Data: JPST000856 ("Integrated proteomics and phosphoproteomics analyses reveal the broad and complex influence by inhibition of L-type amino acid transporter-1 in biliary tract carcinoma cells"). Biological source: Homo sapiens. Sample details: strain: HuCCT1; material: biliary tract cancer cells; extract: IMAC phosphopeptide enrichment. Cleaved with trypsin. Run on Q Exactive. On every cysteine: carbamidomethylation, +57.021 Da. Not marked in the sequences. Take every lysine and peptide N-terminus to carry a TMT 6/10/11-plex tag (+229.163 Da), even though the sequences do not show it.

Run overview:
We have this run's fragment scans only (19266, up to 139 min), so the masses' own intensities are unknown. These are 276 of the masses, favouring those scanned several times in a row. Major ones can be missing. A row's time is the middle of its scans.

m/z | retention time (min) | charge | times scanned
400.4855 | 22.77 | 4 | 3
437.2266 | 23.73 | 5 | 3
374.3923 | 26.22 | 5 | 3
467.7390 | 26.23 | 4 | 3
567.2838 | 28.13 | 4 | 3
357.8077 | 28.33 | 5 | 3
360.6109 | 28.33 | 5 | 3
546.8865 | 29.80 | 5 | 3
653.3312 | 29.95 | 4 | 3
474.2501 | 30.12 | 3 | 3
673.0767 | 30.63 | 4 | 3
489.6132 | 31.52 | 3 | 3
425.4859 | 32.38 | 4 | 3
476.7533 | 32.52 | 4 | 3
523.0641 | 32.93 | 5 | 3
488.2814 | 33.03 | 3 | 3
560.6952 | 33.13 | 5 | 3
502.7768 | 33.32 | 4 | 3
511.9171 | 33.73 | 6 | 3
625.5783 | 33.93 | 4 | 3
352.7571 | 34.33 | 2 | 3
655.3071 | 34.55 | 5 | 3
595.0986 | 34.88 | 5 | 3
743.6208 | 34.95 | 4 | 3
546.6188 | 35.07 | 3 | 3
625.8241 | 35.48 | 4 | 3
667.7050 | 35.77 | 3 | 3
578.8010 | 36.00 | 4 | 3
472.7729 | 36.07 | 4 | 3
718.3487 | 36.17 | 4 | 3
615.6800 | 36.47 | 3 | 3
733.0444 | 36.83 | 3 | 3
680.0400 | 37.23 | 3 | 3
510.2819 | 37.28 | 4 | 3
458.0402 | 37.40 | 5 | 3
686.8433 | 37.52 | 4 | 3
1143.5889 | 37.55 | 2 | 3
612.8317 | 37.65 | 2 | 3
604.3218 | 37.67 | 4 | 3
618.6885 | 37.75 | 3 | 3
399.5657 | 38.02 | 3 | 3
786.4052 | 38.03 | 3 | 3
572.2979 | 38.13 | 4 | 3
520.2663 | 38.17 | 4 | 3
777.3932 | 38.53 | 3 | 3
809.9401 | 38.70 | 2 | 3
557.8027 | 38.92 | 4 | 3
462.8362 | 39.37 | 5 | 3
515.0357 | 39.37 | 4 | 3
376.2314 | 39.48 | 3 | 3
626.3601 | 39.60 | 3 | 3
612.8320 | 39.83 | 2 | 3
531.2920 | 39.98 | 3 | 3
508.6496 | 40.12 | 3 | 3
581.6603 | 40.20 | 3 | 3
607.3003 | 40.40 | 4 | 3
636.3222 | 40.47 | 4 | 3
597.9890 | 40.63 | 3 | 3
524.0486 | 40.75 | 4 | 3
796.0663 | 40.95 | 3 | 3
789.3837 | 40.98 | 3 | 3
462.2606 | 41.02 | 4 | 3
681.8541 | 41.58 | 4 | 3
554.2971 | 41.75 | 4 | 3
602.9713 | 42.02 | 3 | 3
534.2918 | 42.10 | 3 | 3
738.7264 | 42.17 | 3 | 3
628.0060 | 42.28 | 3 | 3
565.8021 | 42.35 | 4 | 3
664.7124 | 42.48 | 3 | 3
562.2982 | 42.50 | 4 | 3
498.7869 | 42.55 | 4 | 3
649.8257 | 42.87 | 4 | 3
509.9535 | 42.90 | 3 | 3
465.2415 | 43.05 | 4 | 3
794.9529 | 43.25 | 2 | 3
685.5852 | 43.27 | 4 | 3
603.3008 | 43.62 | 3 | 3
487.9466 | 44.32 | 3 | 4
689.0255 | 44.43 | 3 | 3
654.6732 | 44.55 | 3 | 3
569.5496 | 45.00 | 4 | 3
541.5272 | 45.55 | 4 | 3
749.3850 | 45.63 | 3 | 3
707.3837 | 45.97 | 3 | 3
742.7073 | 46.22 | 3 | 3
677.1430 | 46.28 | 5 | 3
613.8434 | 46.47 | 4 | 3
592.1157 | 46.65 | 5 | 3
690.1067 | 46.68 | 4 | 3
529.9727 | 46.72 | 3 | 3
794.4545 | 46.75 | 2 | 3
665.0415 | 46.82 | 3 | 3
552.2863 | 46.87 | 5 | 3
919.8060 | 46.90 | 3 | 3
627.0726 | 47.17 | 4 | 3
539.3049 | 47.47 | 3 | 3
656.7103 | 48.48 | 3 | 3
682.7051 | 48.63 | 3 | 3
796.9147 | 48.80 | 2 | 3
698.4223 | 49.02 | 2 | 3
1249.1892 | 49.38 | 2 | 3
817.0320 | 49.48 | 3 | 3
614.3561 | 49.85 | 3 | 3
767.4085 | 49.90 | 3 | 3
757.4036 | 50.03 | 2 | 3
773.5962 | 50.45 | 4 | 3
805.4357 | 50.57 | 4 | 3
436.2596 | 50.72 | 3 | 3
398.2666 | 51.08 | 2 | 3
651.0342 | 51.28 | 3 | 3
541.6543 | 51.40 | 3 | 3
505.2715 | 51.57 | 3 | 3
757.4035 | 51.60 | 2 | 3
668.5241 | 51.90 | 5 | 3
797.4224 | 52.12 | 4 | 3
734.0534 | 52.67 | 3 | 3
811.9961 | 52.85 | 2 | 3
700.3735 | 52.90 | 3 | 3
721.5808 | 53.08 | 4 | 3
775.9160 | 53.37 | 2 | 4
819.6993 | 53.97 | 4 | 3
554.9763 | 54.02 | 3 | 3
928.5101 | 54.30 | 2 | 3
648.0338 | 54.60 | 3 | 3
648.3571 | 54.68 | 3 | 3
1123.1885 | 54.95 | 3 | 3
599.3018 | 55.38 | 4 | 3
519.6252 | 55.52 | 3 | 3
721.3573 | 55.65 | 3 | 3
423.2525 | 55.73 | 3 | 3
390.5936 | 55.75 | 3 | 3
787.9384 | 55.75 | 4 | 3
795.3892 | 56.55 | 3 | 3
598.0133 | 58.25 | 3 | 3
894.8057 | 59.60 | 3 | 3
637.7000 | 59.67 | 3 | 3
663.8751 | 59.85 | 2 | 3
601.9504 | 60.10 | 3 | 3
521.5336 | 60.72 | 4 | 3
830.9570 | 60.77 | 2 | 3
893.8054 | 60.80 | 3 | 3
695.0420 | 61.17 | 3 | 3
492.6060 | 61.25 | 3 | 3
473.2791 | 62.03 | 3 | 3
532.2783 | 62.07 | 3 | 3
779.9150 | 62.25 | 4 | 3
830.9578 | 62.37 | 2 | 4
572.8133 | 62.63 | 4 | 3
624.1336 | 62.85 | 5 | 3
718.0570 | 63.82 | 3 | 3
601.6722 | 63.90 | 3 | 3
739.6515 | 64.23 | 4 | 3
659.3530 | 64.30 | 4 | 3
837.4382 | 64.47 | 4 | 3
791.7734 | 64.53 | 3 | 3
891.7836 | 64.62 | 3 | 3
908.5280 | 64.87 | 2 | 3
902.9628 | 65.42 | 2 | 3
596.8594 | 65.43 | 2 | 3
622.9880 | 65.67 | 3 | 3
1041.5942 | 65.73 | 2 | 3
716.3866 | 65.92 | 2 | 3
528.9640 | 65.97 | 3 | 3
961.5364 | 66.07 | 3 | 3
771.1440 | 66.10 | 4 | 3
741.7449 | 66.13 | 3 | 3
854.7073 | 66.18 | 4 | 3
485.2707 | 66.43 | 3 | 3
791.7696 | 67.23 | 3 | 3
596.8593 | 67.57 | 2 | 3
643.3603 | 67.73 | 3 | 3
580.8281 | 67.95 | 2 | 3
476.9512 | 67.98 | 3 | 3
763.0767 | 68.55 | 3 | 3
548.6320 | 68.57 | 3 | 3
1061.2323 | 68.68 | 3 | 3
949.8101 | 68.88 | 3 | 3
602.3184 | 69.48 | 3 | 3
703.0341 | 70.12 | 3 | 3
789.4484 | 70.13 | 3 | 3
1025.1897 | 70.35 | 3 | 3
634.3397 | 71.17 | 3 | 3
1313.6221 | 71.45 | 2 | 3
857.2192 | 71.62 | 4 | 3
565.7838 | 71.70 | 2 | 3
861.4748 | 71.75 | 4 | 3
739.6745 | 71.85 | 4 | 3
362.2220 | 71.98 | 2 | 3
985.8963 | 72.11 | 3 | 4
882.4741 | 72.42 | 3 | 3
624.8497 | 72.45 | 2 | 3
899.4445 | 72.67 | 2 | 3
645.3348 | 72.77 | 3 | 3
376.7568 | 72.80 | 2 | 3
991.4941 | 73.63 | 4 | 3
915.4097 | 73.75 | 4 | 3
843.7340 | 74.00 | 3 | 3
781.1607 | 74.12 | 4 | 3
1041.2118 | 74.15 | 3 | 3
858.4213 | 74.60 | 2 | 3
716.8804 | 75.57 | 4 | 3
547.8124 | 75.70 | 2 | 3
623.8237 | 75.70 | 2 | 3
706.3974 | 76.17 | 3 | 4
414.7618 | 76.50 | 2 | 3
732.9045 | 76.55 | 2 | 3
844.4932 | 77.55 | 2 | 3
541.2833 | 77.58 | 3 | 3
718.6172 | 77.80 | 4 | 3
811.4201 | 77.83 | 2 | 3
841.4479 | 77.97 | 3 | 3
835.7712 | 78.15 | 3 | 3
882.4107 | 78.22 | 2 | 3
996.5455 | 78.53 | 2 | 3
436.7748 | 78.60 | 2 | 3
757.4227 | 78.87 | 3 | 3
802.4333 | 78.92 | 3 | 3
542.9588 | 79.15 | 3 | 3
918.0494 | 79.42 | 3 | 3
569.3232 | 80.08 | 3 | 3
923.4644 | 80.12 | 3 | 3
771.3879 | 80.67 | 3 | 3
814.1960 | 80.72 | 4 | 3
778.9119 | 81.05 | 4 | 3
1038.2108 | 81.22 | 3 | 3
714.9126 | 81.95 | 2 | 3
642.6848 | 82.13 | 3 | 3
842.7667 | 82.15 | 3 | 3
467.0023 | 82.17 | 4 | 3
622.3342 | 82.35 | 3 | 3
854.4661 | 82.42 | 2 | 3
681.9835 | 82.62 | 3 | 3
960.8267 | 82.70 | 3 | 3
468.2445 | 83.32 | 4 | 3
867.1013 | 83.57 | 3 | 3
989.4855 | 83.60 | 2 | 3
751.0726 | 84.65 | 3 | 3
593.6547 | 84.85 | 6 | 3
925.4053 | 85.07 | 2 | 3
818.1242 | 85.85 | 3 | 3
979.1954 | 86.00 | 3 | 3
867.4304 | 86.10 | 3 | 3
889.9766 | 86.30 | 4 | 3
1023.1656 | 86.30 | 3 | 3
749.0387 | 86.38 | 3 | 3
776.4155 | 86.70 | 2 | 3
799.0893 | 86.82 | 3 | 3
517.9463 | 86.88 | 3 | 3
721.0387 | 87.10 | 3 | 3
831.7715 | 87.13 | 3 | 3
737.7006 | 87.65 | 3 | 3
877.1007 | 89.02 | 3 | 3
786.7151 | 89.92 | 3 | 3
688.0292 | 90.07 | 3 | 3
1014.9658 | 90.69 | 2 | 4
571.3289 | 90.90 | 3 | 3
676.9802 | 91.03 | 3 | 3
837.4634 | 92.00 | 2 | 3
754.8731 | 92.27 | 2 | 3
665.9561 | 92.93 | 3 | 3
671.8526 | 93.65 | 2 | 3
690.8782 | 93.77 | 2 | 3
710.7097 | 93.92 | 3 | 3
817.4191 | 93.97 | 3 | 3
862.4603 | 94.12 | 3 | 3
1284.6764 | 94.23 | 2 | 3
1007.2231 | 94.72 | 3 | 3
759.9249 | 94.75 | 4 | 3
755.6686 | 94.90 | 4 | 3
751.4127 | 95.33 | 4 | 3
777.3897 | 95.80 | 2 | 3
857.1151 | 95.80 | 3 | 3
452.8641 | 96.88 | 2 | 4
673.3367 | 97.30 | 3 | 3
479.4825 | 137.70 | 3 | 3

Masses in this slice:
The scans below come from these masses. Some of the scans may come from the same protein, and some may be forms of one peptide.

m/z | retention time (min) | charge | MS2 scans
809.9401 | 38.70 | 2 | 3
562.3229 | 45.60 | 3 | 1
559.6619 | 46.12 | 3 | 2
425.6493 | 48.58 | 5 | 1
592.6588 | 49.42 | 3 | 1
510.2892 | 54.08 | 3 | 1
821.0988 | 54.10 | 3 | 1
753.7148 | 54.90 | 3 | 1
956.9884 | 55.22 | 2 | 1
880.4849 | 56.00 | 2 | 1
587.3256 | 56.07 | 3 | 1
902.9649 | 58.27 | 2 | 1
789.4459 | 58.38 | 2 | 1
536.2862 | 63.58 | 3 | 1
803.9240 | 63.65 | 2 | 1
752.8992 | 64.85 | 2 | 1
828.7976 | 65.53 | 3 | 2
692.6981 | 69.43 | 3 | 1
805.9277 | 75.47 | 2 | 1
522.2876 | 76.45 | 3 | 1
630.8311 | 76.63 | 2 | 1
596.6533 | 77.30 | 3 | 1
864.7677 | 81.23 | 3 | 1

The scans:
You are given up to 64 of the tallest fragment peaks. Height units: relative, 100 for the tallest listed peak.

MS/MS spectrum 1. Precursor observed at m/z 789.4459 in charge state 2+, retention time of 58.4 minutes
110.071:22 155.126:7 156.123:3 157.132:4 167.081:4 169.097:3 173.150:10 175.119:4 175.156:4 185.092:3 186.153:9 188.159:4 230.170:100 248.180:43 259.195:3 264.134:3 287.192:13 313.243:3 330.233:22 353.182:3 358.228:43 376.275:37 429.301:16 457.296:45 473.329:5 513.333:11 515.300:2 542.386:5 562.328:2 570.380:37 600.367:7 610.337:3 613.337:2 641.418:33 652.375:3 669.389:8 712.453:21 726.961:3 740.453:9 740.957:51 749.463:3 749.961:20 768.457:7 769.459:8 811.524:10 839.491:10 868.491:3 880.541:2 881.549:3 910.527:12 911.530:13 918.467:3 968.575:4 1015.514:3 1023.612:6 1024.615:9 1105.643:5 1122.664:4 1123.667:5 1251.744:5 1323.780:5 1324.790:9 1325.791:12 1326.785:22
Hits:
  GAVLAAVS[Phospho]SHK (secure)
Peak labels:
H immonium 110.071
cleaved tag 230.170
a1 259.195
b1 287.192
a2 330.233
b2 358.228
y1 376.275
a3 429.301
b3 457.296
y2 513.333
a4 542.386
b4 570.380
y3 600.367
b5 641.418
y4-H3PO4 669.389
b6 712.453
prec-H3PO4^2+ 740.453
y5-H3PO4 768.457
b7 811.524
y6-H3PO4 839.491
b8-H3PO4 880.541
b8-H3PO4 iso1 881.549
y7-H3PO4 910.527
y7-H3PO4 iso1 911.530
y8-H3PO4 1023.612

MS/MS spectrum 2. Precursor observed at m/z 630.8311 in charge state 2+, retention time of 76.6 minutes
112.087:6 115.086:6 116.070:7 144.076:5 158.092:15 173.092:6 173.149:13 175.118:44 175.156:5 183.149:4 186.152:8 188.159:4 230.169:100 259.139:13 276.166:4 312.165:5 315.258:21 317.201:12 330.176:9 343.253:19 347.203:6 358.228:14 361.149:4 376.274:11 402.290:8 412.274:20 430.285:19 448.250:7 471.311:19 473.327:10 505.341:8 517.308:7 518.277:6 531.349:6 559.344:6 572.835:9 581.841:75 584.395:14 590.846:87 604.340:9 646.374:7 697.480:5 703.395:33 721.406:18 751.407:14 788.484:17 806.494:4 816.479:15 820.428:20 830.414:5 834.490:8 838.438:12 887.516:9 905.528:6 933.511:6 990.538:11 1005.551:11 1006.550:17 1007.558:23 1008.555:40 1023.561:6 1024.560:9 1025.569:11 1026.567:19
Hits:
  IS[Phospho]FSGIATR (secure)
Peak labels:
R-NH3 immonium 112.087
y1-NH3 158.092
y1 175.118
cleaved tag 230.169
y2-NH3 259.139
y2 276.166
a1 315.258
y3-NH3 330.176
b1 343.253
y3 347.203
b2-H3PO4 412.274
y5 517.308
b3-H3PO4 559.344
prec-H3PO4^2+ 581.841
y6 604.340
b4-H3PO4 646.374
b5-H3PO4 703.395
y7 751.407
b6-H3PO4 816.479
y8-H3PO4 820.428
b7-H3PO4 887.516

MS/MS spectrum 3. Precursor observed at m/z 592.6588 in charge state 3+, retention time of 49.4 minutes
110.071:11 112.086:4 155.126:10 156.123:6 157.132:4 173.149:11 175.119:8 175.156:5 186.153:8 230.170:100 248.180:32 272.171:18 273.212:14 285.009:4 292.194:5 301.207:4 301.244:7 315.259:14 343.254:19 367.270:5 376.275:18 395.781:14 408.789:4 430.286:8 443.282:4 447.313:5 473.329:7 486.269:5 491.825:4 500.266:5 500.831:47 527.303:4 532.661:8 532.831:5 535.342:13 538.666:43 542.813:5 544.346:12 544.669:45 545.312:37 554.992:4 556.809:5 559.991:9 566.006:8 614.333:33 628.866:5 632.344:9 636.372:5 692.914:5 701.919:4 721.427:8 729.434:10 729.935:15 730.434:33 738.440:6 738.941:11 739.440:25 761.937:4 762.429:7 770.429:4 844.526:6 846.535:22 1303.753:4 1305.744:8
Hits:
  LSDS[Phospho]PSM[Oxidation]KK (favoured)
  LSDSPS[Phospho]M[Oxidation]KK (outside chance)
Peak labels (best match):
cleaved tag 230.170
a1 315.259
b1 343.254
y2^2+ 367.270
y1 376.275
b2 430.286
y5-CH4SO^2+ 500.831
b3-H2O 527.303
y5^2+ 532.831
b3 545.312
b4-H3PO4 614.333

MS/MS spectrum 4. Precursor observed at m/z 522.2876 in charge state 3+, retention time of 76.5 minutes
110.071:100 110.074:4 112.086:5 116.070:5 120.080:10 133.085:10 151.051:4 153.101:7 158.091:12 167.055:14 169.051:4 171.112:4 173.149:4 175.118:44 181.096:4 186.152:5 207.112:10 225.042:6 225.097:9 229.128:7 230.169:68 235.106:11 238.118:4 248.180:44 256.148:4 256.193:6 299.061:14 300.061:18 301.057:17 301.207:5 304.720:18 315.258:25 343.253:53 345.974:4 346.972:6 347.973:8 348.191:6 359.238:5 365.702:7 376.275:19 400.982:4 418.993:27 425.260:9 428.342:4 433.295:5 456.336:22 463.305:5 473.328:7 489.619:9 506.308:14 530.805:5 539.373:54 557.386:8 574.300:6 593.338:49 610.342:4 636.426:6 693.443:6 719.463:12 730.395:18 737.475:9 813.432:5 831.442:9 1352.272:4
Hits:
  LLT[Phospho]PTHSFLAR (probable)
Peak labels:
H immonium 110.071
R-NH3 immonium 112.086
F immonium 120.080
y1-NH3 158.091
y1 175.118
internal SF-CO 207.112
internal HS 225.097
y2-NH3 229.128
cleaved tag 230.169
internal SF 235.106
a1 315.258
b1 343.253
internal SFL 348.191
y3 359.238
y6^2+ 365.702
a2 428.342
b2 456.336
y4 506.308
b3-H3PO4 539.373
y5 593.338
b4-H3PO4 636.426
y6 730.395
b5-H3PO4 737.475
y7-H2O 813.432
y7 831.442

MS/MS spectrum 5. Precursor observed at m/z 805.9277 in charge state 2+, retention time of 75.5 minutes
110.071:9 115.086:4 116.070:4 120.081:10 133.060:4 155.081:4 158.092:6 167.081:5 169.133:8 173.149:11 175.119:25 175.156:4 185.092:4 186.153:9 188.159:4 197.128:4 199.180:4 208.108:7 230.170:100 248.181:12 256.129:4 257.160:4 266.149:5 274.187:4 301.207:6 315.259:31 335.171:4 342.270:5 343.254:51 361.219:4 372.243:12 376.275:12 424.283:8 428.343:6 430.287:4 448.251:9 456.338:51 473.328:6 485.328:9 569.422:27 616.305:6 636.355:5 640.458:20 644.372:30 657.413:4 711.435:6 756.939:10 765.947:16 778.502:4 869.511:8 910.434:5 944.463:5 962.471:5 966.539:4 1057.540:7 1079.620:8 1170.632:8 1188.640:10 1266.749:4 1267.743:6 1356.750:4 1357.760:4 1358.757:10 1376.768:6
Hits:
  ILIACS[Phospho]PVSSVR (secure)
Peak labels:
y1-NH3 158.092
internal PV-CO 169.133
y1 175.119
internal PV 197.128
cleaved tag 230.170
y2-NH3 257.160
y2 274.187
a1 315.259
b1 343.254
y3 361.219
a2 428.343
y4 448.251
b2 456.338
b3 569.422
b4 640.458
y6 644.372
prec-H3PO4^2+ 756.939
b6-H3PO4 869.511
y9-H3PO4 944.463
y10-H3PO4 1057.540
y11-H3PO4 1170.632

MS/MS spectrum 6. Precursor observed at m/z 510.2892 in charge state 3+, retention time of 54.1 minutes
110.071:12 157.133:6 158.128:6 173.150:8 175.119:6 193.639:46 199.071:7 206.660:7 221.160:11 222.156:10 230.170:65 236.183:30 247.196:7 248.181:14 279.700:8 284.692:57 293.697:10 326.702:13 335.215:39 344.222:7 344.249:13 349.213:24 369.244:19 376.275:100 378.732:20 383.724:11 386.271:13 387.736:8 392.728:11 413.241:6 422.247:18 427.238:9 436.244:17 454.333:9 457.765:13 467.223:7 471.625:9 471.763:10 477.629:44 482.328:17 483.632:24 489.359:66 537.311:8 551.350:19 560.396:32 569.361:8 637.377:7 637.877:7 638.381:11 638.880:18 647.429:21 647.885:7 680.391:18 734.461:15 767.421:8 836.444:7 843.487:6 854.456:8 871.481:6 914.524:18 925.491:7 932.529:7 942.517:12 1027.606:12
Hits:
  RLS[Phospho]ESSALK (secure)
Peak labels:
b1^2+ 193.639
cleaved tag 230.170
b3-H3PO4^2+ 284.692
b4-H3PO4^2+ 349.213
y1 376.275
b1 386.271
b5-H3PO4^2+ 392.728
b6-H3PO4^2+ 436.244
b7-H3PO4^2+ 471.763
prec-H3PO4^3+ 477.629
b2-NH3 482.328
y2 489.359
y3 560.396
y4 647.429
y5 734.461
b6-H3PO4 871.481
y7-H3PO4 932.529
b7-H3PO4 942.517

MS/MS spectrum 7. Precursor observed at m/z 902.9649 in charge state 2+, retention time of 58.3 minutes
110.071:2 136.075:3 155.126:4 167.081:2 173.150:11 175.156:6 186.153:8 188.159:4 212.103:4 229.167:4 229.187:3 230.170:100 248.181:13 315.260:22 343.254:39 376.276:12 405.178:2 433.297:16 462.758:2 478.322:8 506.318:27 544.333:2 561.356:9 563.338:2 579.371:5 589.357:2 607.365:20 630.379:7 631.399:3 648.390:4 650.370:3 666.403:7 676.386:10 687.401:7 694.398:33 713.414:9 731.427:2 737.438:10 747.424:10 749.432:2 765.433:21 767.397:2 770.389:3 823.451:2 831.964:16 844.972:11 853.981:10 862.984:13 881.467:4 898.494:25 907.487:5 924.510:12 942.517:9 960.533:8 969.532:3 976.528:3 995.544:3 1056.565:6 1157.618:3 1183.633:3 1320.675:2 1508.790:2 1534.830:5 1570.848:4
Hits:
  LYTSAPNT[Phospho]SQGK (favoured)
  LYTSAPNTS[Phospho]QGK (outside chance)
Peak labels (best match):
Y immonium 136.075
internal PN 212.103
cleaved tag 230.170
a1 315.260
b1 343.254
y1 376.276
y2 433.297
a2 478.322
b2 506.318
y3-NH3 544.333
y3 561.356
a3 579.371
b3-H2O 589.357
b3 607.365
y4-H2O 630.379
y4 648.390
a4 666.403
b4-H2O 676.386
b4 694.398
y5-H3PO4 731.427
a5 737.438
b5-H2O 747.424
b5 765.433
prec-H3PO4^2+ 853.981
y7-H3PO4 942.517
b7 976.528

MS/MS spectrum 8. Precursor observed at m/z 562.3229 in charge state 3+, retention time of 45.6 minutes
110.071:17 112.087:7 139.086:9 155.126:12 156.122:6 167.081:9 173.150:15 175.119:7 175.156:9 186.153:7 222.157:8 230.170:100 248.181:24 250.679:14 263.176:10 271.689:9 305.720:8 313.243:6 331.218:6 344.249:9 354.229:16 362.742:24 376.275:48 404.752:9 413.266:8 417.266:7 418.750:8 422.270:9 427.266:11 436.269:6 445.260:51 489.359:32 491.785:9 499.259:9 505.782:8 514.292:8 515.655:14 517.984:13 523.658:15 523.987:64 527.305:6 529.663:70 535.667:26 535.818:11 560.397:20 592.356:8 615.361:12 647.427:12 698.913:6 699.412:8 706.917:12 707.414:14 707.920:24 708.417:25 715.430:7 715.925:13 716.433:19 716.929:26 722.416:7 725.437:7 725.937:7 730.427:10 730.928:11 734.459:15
Relative to scan 6, this peptide measures about 156.10 Da heavier. The peaks in common include that scan's y1, y2, y3, y4 and y5. Shifted by that mass, divided by the ion's charge: that scan's b1^2+ to 271.689 (b2^2+ here).
Hits:
  RRLS[Phospho]ESSALK (probable)
Peak labels:
R-NH3 immonium 112.087
cleaved tag 230.170
b2-NH3^2+ 263.176
b2^2+ 271.689
b4-H3PO4^2+ 362.742
y1 376.275
b5-H3PO4^2+ 427.266
y2 489.359
b7-H3PO4^2+ 514.292
prec-H3PO4^3+ 529.663
y3 560.397
y4 647.427
y5 734.459

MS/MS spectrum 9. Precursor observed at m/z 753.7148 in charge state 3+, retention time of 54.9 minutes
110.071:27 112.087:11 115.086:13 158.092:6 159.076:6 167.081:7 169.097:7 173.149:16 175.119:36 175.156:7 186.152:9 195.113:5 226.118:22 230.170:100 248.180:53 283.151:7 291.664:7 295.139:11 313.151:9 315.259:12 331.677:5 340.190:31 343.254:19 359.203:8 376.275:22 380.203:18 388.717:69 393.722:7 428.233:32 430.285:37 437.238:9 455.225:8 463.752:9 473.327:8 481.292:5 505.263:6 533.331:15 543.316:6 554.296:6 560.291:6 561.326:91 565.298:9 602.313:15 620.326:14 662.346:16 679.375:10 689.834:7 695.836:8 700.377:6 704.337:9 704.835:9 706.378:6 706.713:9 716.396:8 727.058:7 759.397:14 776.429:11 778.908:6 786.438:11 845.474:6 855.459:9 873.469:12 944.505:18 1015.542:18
Hits:
  LSMPQSAAVSTT[Phospho]PPHNRR (favoured)
  LSMPQSAAVS[Phospho]TTPPHNRR (outside chance)
  LSMPQSAAVST[Phospho]TPPHNRR (outside chance)
Peak labels (best match):
H immonium 110.071
R-NH3 immonium 112.087
y1-NH3 158.092
internal SA 159.076
y1 175.119
internal PP 195.113
internal PQ 226.118
cleaved tag 230.170
y4-NH3^2+ 283.151
y4^2+ 291.664
internal PQS-H2O 295.139
internal PQS 313.151
a1 315.259
y5-NH3^2+ 331.677
y5^2+ 340.190
b1 343.254
y6-NH3^2+ 380.203
y6^2+ 388.717
y3-NH3 428.233
b2 430.285
internal PQSAA 455.225
internal PHNR 505.263
a3 533.331
b3-H2O 543.316
internal PQSAAV 554.296
b3 561.326
y4-NH3 565.298
internal PPHNR 602.313
y5-NH3 662.346
y5 679.375
y6-NH3 759.397
y6 776.429
b5 786.438
a6 845.474
b6-H2O 855.459
b6 873.469
b7 944.505
b8 1015.542

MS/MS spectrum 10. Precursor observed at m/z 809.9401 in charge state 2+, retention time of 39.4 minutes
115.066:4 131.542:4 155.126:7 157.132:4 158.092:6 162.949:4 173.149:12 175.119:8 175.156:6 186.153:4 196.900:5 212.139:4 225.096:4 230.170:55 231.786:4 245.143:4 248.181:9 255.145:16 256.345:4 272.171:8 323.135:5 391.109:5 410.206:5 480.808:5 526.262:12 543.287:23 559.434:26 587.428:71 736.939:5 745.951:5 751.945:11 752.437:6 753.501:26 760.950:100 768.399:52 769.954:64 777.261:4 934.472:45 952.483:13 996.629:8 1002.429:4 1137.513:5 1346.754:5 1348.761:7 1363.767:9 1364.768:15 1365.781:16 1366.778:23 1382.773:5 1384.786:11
Hits:
  KPS[Phospho]PQPSSPR (secure)
Peak labels:
y1-NH3 158.092
y1 175.119
cleaved tag 230.170
y2-NH3 255.145
y2 272.171
internal PQPS 410.206
y5-NH3 526.262
y5 543.287
a1 559.434
b1 587.428
b3-H3PO4 753.501
prec-H3PO4^2+ 760.950
y7 768.399
y9-H3PO4 934.472

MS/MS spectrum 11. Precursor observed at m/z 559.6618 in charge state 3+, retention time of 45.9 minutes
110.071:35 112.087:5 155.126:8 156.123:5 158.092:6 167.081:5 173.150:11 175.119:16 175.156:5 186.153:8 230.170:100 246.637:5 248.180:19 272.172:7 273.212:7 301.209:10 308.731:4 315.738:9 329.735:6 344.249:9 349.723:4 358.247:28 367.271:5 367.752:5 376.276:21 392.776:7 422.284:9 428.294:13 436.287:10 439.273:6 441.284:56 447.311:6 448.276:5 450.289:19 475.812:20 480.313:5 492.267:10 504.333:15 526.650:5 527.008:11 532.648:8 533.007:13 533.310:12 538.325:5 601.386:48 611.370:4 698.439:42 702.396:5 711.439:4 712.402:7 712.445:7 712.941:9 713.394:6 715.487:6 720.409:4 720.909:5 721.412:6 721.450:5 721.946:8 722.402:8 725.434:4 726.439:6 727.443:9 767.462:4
Hits:
  AKGPS[Phospho]PPGAK (secure)
Peak labels:
cleaved tag 230.170
a1 273.212
b1 301.209
b2^2+ 329.735
y5^2+ 349.723
b3^2+ 358.247
y1 376.276
b5-H3PO4^2+ 441.284
y2 447.311
y3 504.333
prec-H3PO4^3+ 527.008
y4 601.386
y5 698.439
b3 715.487
y6-H3PO4 767.462

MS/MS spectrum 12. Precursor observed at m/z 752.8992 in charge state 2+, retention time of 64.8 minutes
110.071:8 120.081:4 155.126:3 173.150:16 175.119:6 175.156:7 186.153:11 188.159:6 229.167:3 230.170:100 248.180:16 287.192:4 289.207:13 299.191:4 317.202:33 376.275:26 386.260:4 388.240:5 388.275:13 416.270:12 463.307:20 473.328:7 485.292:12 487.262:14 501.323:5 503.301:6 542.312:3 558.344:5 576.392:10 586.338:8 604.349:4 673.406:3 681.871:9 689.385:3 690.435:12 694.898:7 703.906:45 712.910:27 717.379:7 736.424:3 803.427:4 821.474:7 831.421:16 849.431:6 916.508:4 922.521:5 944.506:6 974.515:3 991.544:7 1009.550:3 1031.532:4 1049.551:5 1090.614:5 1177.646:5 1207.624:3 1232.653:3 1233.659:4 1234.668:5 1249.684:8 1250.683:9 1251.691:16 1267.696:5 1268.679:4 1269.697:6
Hits:
  SVS[Phospho]TMNLSK (favoured)
  SVST[Phospho]MNLSK (outside chance)
Peak labels (best match):
cleaved tag 230.170
a1 289.207
b1 317.202
y1 376.275
a2 388.275
b2 416.270
y2 463.307
b3-H3PO4 485.292
y3 576.392
b4-H3PO4 586.338
y4-NH3 673.406
y4 690.435
prec-H3PO4^2+ 703.906
b5-H3PO4 717.379
y5 821.474
b6-H3PO4 831.421
y6 922.521
b7-H3PO4 944.506
y7-H3PO4 991.544
b8-H3PO4 1031.532
y8-H3PO4 1090.614

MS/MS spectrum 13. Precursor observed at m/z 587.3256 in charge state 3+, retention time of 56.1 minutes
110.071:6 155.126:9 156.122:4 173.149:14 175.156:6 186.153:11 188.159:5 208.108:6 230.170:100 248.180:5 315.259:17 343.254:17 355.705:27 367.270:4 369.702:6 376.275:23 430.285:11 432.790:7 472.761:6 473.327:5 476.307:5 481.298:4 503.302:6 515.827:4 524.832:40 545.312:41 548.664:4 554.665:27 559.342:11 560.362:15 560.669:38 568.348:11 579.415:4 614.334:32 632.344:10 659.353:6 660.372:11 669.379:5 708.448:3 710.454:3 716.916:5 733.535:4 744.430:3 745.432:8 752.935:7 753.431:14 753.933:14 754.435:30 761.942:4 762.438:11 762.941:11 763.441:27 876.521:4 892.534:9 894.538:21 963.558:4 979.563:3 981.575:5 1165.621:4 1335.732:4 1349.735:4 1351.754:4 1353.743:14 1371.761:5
Hits:
  LSDS[Phospho]PSMKK (favoured)
  LSDSPS[Phospho]MKK (outside chance)
Peak labels (best match):
cleaved tag 230.170
a1 315.259
b1 343.254
y2^2+ 367.270
y1 376.275
b2 430.285
y3^2+ 432.790
y4^2+ 476.307
y5-H2O^2+ 515.827
y5^2+ 524.832
b3 545.312
prec-H3PO4^3+ 554.665
y6-H3PO4^2+ 559.342
b4-H3PO4 614.334
y8-H3PO4^2+ 660.372
y2 733.535

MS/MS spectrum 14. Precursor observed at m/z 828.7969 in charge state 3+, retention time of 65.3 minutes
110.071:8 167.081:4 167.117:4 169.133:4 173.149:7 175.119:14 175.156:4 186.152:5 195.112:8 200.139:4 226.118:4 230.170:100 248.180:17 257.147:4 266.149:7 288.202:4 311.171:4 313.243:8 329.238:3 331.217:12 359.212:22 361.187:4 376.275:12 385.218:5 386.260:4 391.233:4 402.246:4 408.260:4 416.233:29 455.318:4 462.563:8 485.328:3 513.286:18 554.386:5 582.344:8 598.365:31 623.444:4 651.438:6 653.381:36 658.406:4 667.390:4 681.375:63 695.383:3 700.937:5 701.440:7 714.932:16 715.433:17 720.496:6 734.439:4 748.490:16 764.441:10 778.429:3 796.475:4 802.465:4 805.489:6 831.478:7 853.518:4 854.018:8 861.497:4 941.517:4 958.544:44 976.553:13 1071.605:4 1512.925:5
Hits:
  EGPPAPPPVKPPPS[Phospho]PVNIR (secure)
Peak labels:
internal PP-CO 167.117
y1 175.119
internal PP 195.112
cleaved tag 230.170
internal PPA 266.149
y2 288.202
internal PVN 311.171
a1 331.217
b1 359.212
y3-NH3 385.218
internal PPPV 391.233
y3 402.246
b2 416.233
internal KP 455.318
b3 513.286
internal PVK 554.386
y5 598.365
internal PPVK 651.438
a5 653.381
y10-H3PO4^2+ 658.406
y6-H3PO4 667.390
b5 681.375
b10^2+ 714.932
b10^2+ iso1 715.433
internal PPPVK 748.490
y7-H3PO4 764.441
b6 778.429
y14-H3PO4^2+ 853.518
y8-H3PO4 861.497
y9-H3PO4 958.544
b9 1071.605

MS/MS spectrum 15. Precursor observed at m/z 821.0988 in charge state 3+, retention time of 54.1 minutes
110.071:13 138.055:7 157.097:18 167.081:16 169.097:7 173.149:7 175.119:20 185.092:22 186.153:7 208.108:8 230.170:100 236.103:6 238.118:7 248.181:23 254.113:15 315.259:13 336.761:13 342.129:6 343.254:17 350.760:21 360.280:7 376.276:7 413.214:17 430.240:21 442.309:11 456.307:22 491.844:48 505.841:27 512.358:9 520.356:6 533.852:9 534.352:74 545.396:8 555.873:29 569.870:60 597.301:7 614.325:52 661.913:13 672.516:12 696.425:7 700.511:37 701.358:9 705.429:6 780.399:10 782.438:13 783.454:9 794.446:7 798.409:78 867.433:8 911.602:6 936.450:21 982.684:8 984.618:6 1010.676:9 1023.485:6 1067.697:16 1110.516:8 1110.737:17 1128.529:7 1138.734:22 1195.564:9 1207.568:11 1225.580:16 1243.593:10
Hits:
  LKPGGVGAPSSSS[Phospho]PSPSPSAR (probable)
Peak labels:
internal GV 157.097
internal PS-H2O 167.081
internal AP 169.097
y1 175.119
internal PS 185.092
cleaved tag 230.170
a1 315.259
b1 343.254
b2^2+ 350.760
y4-NH3 413.214
y4 430.240
b5^2+ 456.307
b6^2+ 505.841
b7^2+ 534.352
b8^2+ 569.870
y6-NH3 597.301
y6 614.325
b10^2+ 661.913
a2 672.516
b11-H2O^2+ 696.425
b2 700.511
y7 701.358
b11^2+ 705.429
y8-H2O 780.399
b13-H3PO4^2+ 783.454
y8 798.409
y9-H3PO4 867.433
b5 911.602
a6 982.684
b6 1010.676
b7 1067.697
a8 1110.737
y12-H3PO4 1128.529
b8 1138.734
y13-H3PO4 1225.580

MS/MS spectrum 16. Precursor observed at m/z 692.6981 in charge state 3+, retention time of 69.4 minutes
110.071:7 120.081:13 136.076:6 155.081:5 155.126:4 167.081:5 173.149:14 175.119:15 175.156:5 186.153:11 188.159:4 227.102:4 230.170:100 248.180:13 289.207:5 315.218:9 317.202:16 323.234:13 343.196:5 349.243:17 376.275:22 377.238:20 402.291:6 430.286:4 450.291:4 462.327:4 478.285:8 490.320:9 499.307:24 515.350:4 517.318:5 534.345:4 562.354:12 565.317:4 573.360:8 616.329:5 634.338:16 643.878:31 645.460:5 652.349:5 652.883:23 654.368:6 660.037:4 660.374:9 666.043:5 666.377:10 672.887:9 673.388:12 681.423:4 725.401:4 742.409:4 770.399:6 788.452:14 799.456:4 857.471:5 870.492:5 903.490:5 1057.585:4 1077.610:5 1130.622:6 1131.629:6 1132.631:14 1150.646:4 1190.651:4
Hits:
  FTSS[Phospho]PGLSTEDLKR (probable)
Peak labels:
F immonium 120.081
y1 175.119
cleaved tag 230.170
y3^2+ 323.234
a1 349.243
b1 377.238
a2 450.291
b2 478.285
y2-NH3 515.350
b3 565.317
b4-H3PO4 634.338
y3 645.460
prec-H3PO4^3+ 660.037
prec-H3PO4^3+ iso1 660.374
y10^2+ 672.887
y10^2+ iso1 673.388
y7 1077.610

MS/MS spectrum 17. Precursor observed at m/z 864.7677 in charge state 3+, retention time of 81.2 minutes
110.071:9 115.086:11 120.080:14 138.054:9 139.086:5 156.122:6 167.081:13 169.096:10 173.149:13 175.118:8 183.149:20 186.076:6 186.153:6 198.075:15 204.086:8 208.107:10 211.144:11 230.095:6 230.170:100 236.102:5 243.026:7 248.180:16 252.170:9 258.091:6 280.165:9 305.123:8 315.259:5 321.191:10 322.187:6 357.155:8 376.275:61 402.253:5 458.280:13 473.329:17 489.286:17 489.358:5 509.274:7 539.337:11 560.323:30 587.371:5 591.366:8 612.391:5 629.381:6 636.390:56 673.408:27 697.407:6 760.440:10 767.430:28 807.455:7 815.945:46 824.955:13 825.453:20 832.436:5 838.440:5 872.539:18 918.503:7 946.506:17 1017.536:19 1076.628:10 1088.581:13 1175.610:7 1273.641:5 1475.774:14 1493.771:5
Hits:
  STAALSGEAASCS[Phospho]PIIMPYK (secure)
Peak labels:
cleaved tag 230.170
y1 376.275
b3 489.286
y2 539.337
b4 560.323
y3 636.390
b5 673.408
b6 760.440
y4 767.430
a8 918.503
b8 946.506
b9 1017.536
b10 1088.581
b11 1175.610

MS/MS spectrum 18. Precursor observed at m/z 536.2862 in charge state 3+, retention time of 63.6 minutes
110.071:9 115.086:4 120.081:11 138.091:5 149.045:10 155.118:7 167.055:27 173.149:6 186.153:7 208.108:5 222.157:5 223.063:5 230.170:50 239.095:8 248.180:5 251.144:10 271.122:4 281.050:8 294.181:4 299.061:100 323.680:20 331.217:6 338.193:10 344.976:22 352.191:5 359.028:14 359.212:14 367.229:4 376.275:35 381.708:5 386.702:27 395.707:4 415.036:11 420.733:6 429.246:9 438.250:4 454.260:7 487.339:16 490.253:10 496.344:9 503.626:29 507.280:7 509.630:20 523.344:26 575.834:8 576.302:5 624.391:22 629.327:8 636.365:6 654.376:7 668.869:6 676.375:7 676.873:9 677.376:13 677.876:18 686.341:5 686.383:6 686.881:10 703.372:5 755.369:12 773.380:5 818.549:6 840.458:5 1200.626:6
Hits:
  EMRGS[Phospho]ITFK (secure)
Peak labels:
F immonium 120.081
cleaved tag 230.170
b3^2+ 323.680
a1 331.217
b4^2+ 352.191
b1 359.212
y1 376.275
b5-H3PO4^2+ 386.702
b2 490.253
prec-H3PO4^3+ 503.626
y2 523.344
y8-H3PO4^2+ 575.834
y3 624.391
b3-NH3 629.327
b4 703.372

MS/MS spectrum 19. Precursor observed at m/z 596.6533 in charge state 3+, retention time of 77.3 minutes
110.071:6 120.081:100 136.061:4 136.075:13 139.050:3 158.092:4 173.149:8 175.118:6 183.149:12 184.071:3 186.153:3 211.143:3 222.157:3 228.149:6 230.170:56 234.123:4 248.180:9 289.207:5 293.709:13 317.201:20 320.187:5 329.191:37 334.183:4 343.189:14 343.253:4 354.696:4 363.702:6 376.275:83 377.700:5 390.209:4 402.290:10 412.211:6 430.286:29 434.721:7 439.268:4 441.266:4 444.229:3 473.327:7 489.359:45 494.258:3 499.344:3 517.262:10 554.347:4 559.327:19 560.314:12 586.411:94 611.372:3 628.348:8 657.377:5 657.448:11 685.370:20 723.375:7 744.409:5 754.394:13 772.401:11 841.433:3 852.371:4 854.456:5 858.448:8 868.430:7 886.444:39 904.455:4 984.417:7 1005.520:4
Hits:
  SLES[Phospho]GSNFAPLK (probable)
Peak labels:
F immonium 120.081
internal PL-CO 183.149
internal PL 211.143
cleaved tag 230.170
a1 289.207
y3^2+ 293.709
b1 317.201
y1 376.275
a2 402.290
b2 430.286
y2 489.359
b3 559.327
y3 586.411
b4-H3PO4 628.348
y4 657.448
b5-H3PO4 685.370
b6-H3PO4 772.401
b6-H2O 852.371
b7-H3PO4 886.444
b7 984.417

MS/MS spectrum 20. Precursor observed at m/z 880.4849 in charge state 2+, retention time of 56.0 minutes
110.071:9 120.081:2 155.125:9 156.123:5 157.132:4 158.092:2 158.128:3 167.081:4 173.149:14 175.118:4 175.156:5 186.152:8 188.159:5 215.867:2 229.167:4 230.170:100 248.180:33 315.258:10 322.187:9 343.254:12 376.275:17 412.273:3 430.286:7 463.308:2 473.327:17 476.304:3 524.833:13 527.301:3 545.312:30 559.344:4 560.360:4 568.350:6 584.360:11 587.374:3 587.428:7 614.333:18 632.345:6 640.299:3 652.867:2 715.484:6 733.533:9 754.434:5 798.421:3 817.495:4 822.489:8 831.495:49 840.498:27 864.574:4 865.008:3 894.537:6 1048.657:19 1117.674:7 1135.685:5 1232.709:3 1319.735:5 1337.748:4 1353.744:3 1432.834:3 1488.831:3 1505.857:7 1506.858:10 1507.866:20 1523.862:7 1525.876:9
Hits:
  LSDS[Phospho]PSMKK (secure)
Peak labels:
cleaved tag 230.170
a1 315.258
b1 343.254
y1 376.275
b2-H2O 412.273
b2 430.286
y4^2+ 476.304
y5^2+ 524.833
b3-H2O 527.301
b3 545.312
y6-H3PO4^2+ 559.344
b4-H3PO4 614.333
y2 733.533
b6-H3PO4 798.421
prec-H3PO4^2+ 831.495
y3 864.574
y5 1048.657
y6-H3PO4 1117.674
y7-H3PO4 1232.709
y8-H3PO4 1319.735

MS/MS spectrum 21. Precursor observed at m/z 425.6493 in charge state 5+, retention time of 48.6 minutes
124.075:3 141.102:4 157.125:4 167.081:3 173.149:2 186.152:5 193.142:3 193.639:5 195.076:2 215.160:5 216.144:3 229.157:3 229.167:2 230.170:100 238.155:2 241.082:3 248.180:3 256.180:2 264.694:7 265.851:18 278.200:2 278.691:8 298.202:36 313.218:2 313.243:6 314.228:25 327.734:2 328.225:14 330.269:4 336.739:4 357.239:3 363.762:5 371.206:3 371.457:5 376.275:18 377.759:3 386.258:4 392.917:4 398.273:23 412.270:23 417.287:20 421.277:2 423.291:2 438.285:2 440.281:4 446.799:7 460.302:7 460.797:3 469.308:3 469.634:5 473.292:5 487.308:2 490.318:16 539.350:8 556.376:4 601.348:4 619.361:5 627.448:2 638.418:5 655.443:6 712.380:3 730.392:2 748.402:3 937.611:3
Hits:
  RAVVVS[Phospho]PKEENK as its M+1 isotope (secure)
Peak labels:
b1^2+ 193.639
b2^2+ 229.157
cleaved tag 230.170
b3^2+ 278.691
b4^2+ 328.225
y1 376.275
b5^2+ 377.759
b6-H3PO4^2+ 412.270
b2-NH3 440.281
b7-H3PO4^2+ 460.797
y2-NH3 473.292
y2 490.318
b3-NH3 539.350
b3 556.376
y3-H2O 601.348
y3 619.361
a4 627.448
b4-NH3 638.418
b4 655.443
y4-H2O 730.392
y4 748.402

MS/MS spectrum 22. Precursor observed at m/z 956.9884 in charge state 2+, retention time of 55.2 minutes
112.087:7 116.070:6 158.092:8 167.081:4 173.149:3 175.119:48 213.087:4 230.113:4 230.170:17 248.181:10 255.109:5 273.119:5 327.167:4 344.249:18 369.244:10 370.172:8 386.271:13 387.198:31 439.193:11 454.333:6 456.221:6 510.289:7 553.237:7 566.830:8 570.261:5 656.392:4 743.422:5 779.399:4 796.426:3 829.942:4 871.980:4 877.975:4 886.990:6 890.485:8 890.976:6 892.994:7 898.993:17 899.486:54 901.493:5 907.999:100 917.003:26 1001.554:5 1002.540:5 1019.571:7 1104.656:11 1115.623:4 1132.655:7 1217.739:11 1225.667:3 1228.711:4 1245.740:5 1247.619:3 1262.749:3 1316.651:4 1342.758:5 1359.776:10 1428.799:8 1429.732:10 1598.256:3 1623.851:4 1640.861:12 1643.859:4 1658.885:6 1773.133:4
Hits:
  RLSSSSATLLNS[Phospho]PDR (secure)
Peak labels:
R-NH3 immonium 112.087
y1-NH3 158.092
y1 175.119
internal PD 213.087
cleaved tag 230.170
y2-NH3 273.119
y3-NH3 370.172
b1 386.271
y3 387.198
y7-NH3^2+ 439.193
y4-H3PO4 456.221
b8^2+ 510.289
b9^2+ 566.830
y5-H3PO4 570.261
b4-NH3 656.392
b5-NH3 743.422
y7-H3PO4 796.426
b7-NH3 901.493
prec-H3PO4^2+ 907.999
b8-H2O 1001.554
b8-NH3 1002.540
b8 1019.571
a9 1104.656
b9-NH3 1115.623
b9 1132.655
a10 1217.739
b10-NH3 1228.711
b10 1245.740
y13-H3PO4 1316.651
b11-NH3 1342.758
b11 1359.776
b12-H3PO4 1428.799
y14-H3PO4 1429.732

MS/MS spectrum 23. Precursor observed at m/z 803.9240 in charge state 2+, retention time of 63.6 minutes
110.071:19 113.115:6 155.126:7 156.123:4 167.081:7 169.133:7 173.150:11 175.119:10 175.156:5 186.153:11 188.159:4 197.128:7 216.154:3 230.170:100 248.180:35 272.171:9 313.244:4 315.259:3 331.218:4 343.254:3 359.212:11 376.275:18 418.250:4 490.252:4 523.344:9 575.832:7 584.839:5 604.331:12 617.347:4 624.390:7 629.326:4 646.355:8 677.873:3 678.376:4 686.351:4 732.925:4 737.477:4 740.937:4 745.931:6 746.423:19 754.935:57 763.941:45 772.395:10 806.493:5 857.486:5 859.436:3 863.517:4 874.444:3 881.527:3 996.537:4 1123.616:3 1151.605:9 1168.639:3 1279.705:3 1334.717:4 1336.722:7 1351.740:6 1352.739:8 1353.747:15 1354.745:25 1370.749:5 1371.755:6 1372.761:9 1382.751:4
Same neutral mass as scan 18, at another charge and at about the same time. Recurring here: that scan's b1, b2, y1, y2 and y3.
Hits:
  EMRGS[Phospho]ITFK (secure)
Peak labels:
cleaved tag 230.170
a1 331.218
b1 359.212
y1 376.275
b2 490.252
y2 523.344
y8-H3PO4^2+ 575.832
y3 624.390
b3-NH3 629.326
b3 646.355
b4-NH3 686.351
y4 737.477
prec-H3PO4^2+ 754.935
b5-H3PO4 772.395
y5-H3PO4 806.493
y6-H3PO4 863.517

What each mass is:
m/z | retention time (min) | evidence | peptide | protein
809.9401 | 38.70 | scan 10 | KPS[Phospho]PQPSSPR | CCNK
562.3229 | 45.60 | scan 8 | RRLS[Phospho]ESSALK | WRNIP1
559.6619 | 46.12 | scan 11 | AKGPS[Phospho]PPGAK | WRNIP1
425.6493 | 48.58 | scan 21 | RAVVVS[Phospho]PKEENK as its M+1 isotope | CCNK
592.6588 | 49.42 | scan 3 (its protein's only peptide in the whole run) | LSDS[Phospho]PSM[Oxidation]KK (site uncertain) | POLDIP3 (rests on one peptide)
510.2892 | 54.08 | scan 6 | RLS[Phospho]ESSALK | WRNIP1
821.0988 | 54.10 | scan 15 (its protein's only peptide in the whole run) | LKPGGVGAPSSSS[Phospho]PSPSPSAR | SYMPK (rests on one peptide)
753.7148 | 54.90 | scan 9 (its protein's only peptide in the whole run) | LSMPQSAAVSTT[Phospho]PPHNRR (site uncertain) | RALGAPB (rests on one peptide)
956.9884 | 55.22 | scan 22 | RLSSSSATLLNS[Phospho]PDR | MAP7
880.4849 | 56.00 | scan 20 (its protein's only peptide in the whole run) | LSDS[Phospho]PSMKK | POLDIP3 (rests on one peptide)
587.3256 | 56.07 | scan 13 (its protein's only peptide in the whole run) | LSDS[Phospho]PSMKK (site uncertain) | POLDIP3 (rests on one peptide)
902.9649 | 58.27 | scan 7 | LYTSAPNT[Phospho]SQGK (site uncertain) | DNTTIP2
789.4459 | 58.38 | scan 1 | GAVLAAVS[Phospho]SHK | CASK
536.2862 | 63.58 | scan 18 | EMRGS[Phospho]ITFK | CASK
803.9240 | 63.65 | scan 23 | EMRGS[Phospho]ITFK | CASK
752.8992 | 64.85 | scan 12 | SVS[Phospho]TMNLSK (site uncertain) | MAP7
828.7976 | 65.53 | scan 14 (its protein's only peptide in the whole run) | EGPPAPPPVKPPPS[Phospho]PVNIR | WIPF2 (rests on one peptide)
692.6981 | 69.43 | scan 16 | FTSS[Phospho]PGLSTEDLKR | CASK
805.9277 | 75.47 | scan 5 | ILIACS[Phospho]PVSSVR | DNTTIP2
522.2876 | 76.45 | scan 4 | LLT[Phospho]PTHSFLAR | MAP7
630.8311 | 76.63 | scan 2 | IS[Phospho]FSGIATR | DNTTIP2
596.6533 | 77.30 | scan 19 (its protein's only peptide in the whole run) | SLES[Phospho]GSNFAPLK | TNFAIP3 (rests on one peptide)
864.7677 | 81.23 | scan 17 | STAALSGEAASCS[Phospho]PIIMPYK | MAP7

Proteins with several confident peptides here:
- Scans 1, 16, 18 and 23: 3 peptides of Peripheral plasma membrane protein CASK (CASK, O14936). These scans cover residues 48-61, 306-316 and 558-566 of its 926 residues.
- Scans 2, 5 and 7: 3 peptides of Deoxynucleotidyltransferase terminal-interacting protein 2 (DNTTIP2, Q5QJE6). These scans cover residues 112-123, 193-201 and 426-437 of its 756 residues.
- Scans 4, 12, 17 and 22: 4 peptides of Ensconsin (MAP7, Q14244). These scans cover residues 181-189, 198-212, 229-239 and 242-261 of its 749 residues.
- Scans 6, 8 and 11: 3 peptides of ATPase WRNIP1 (WRNIP1, Q96S55). These scans cover residues 61-70 and 72-81 of its 665 residues.
- Scans 10 and 21: 2 peptides of Cyclin-K (CCNK, O75909). These scans cover residues 322-331 and 335-346 of its 580 residues.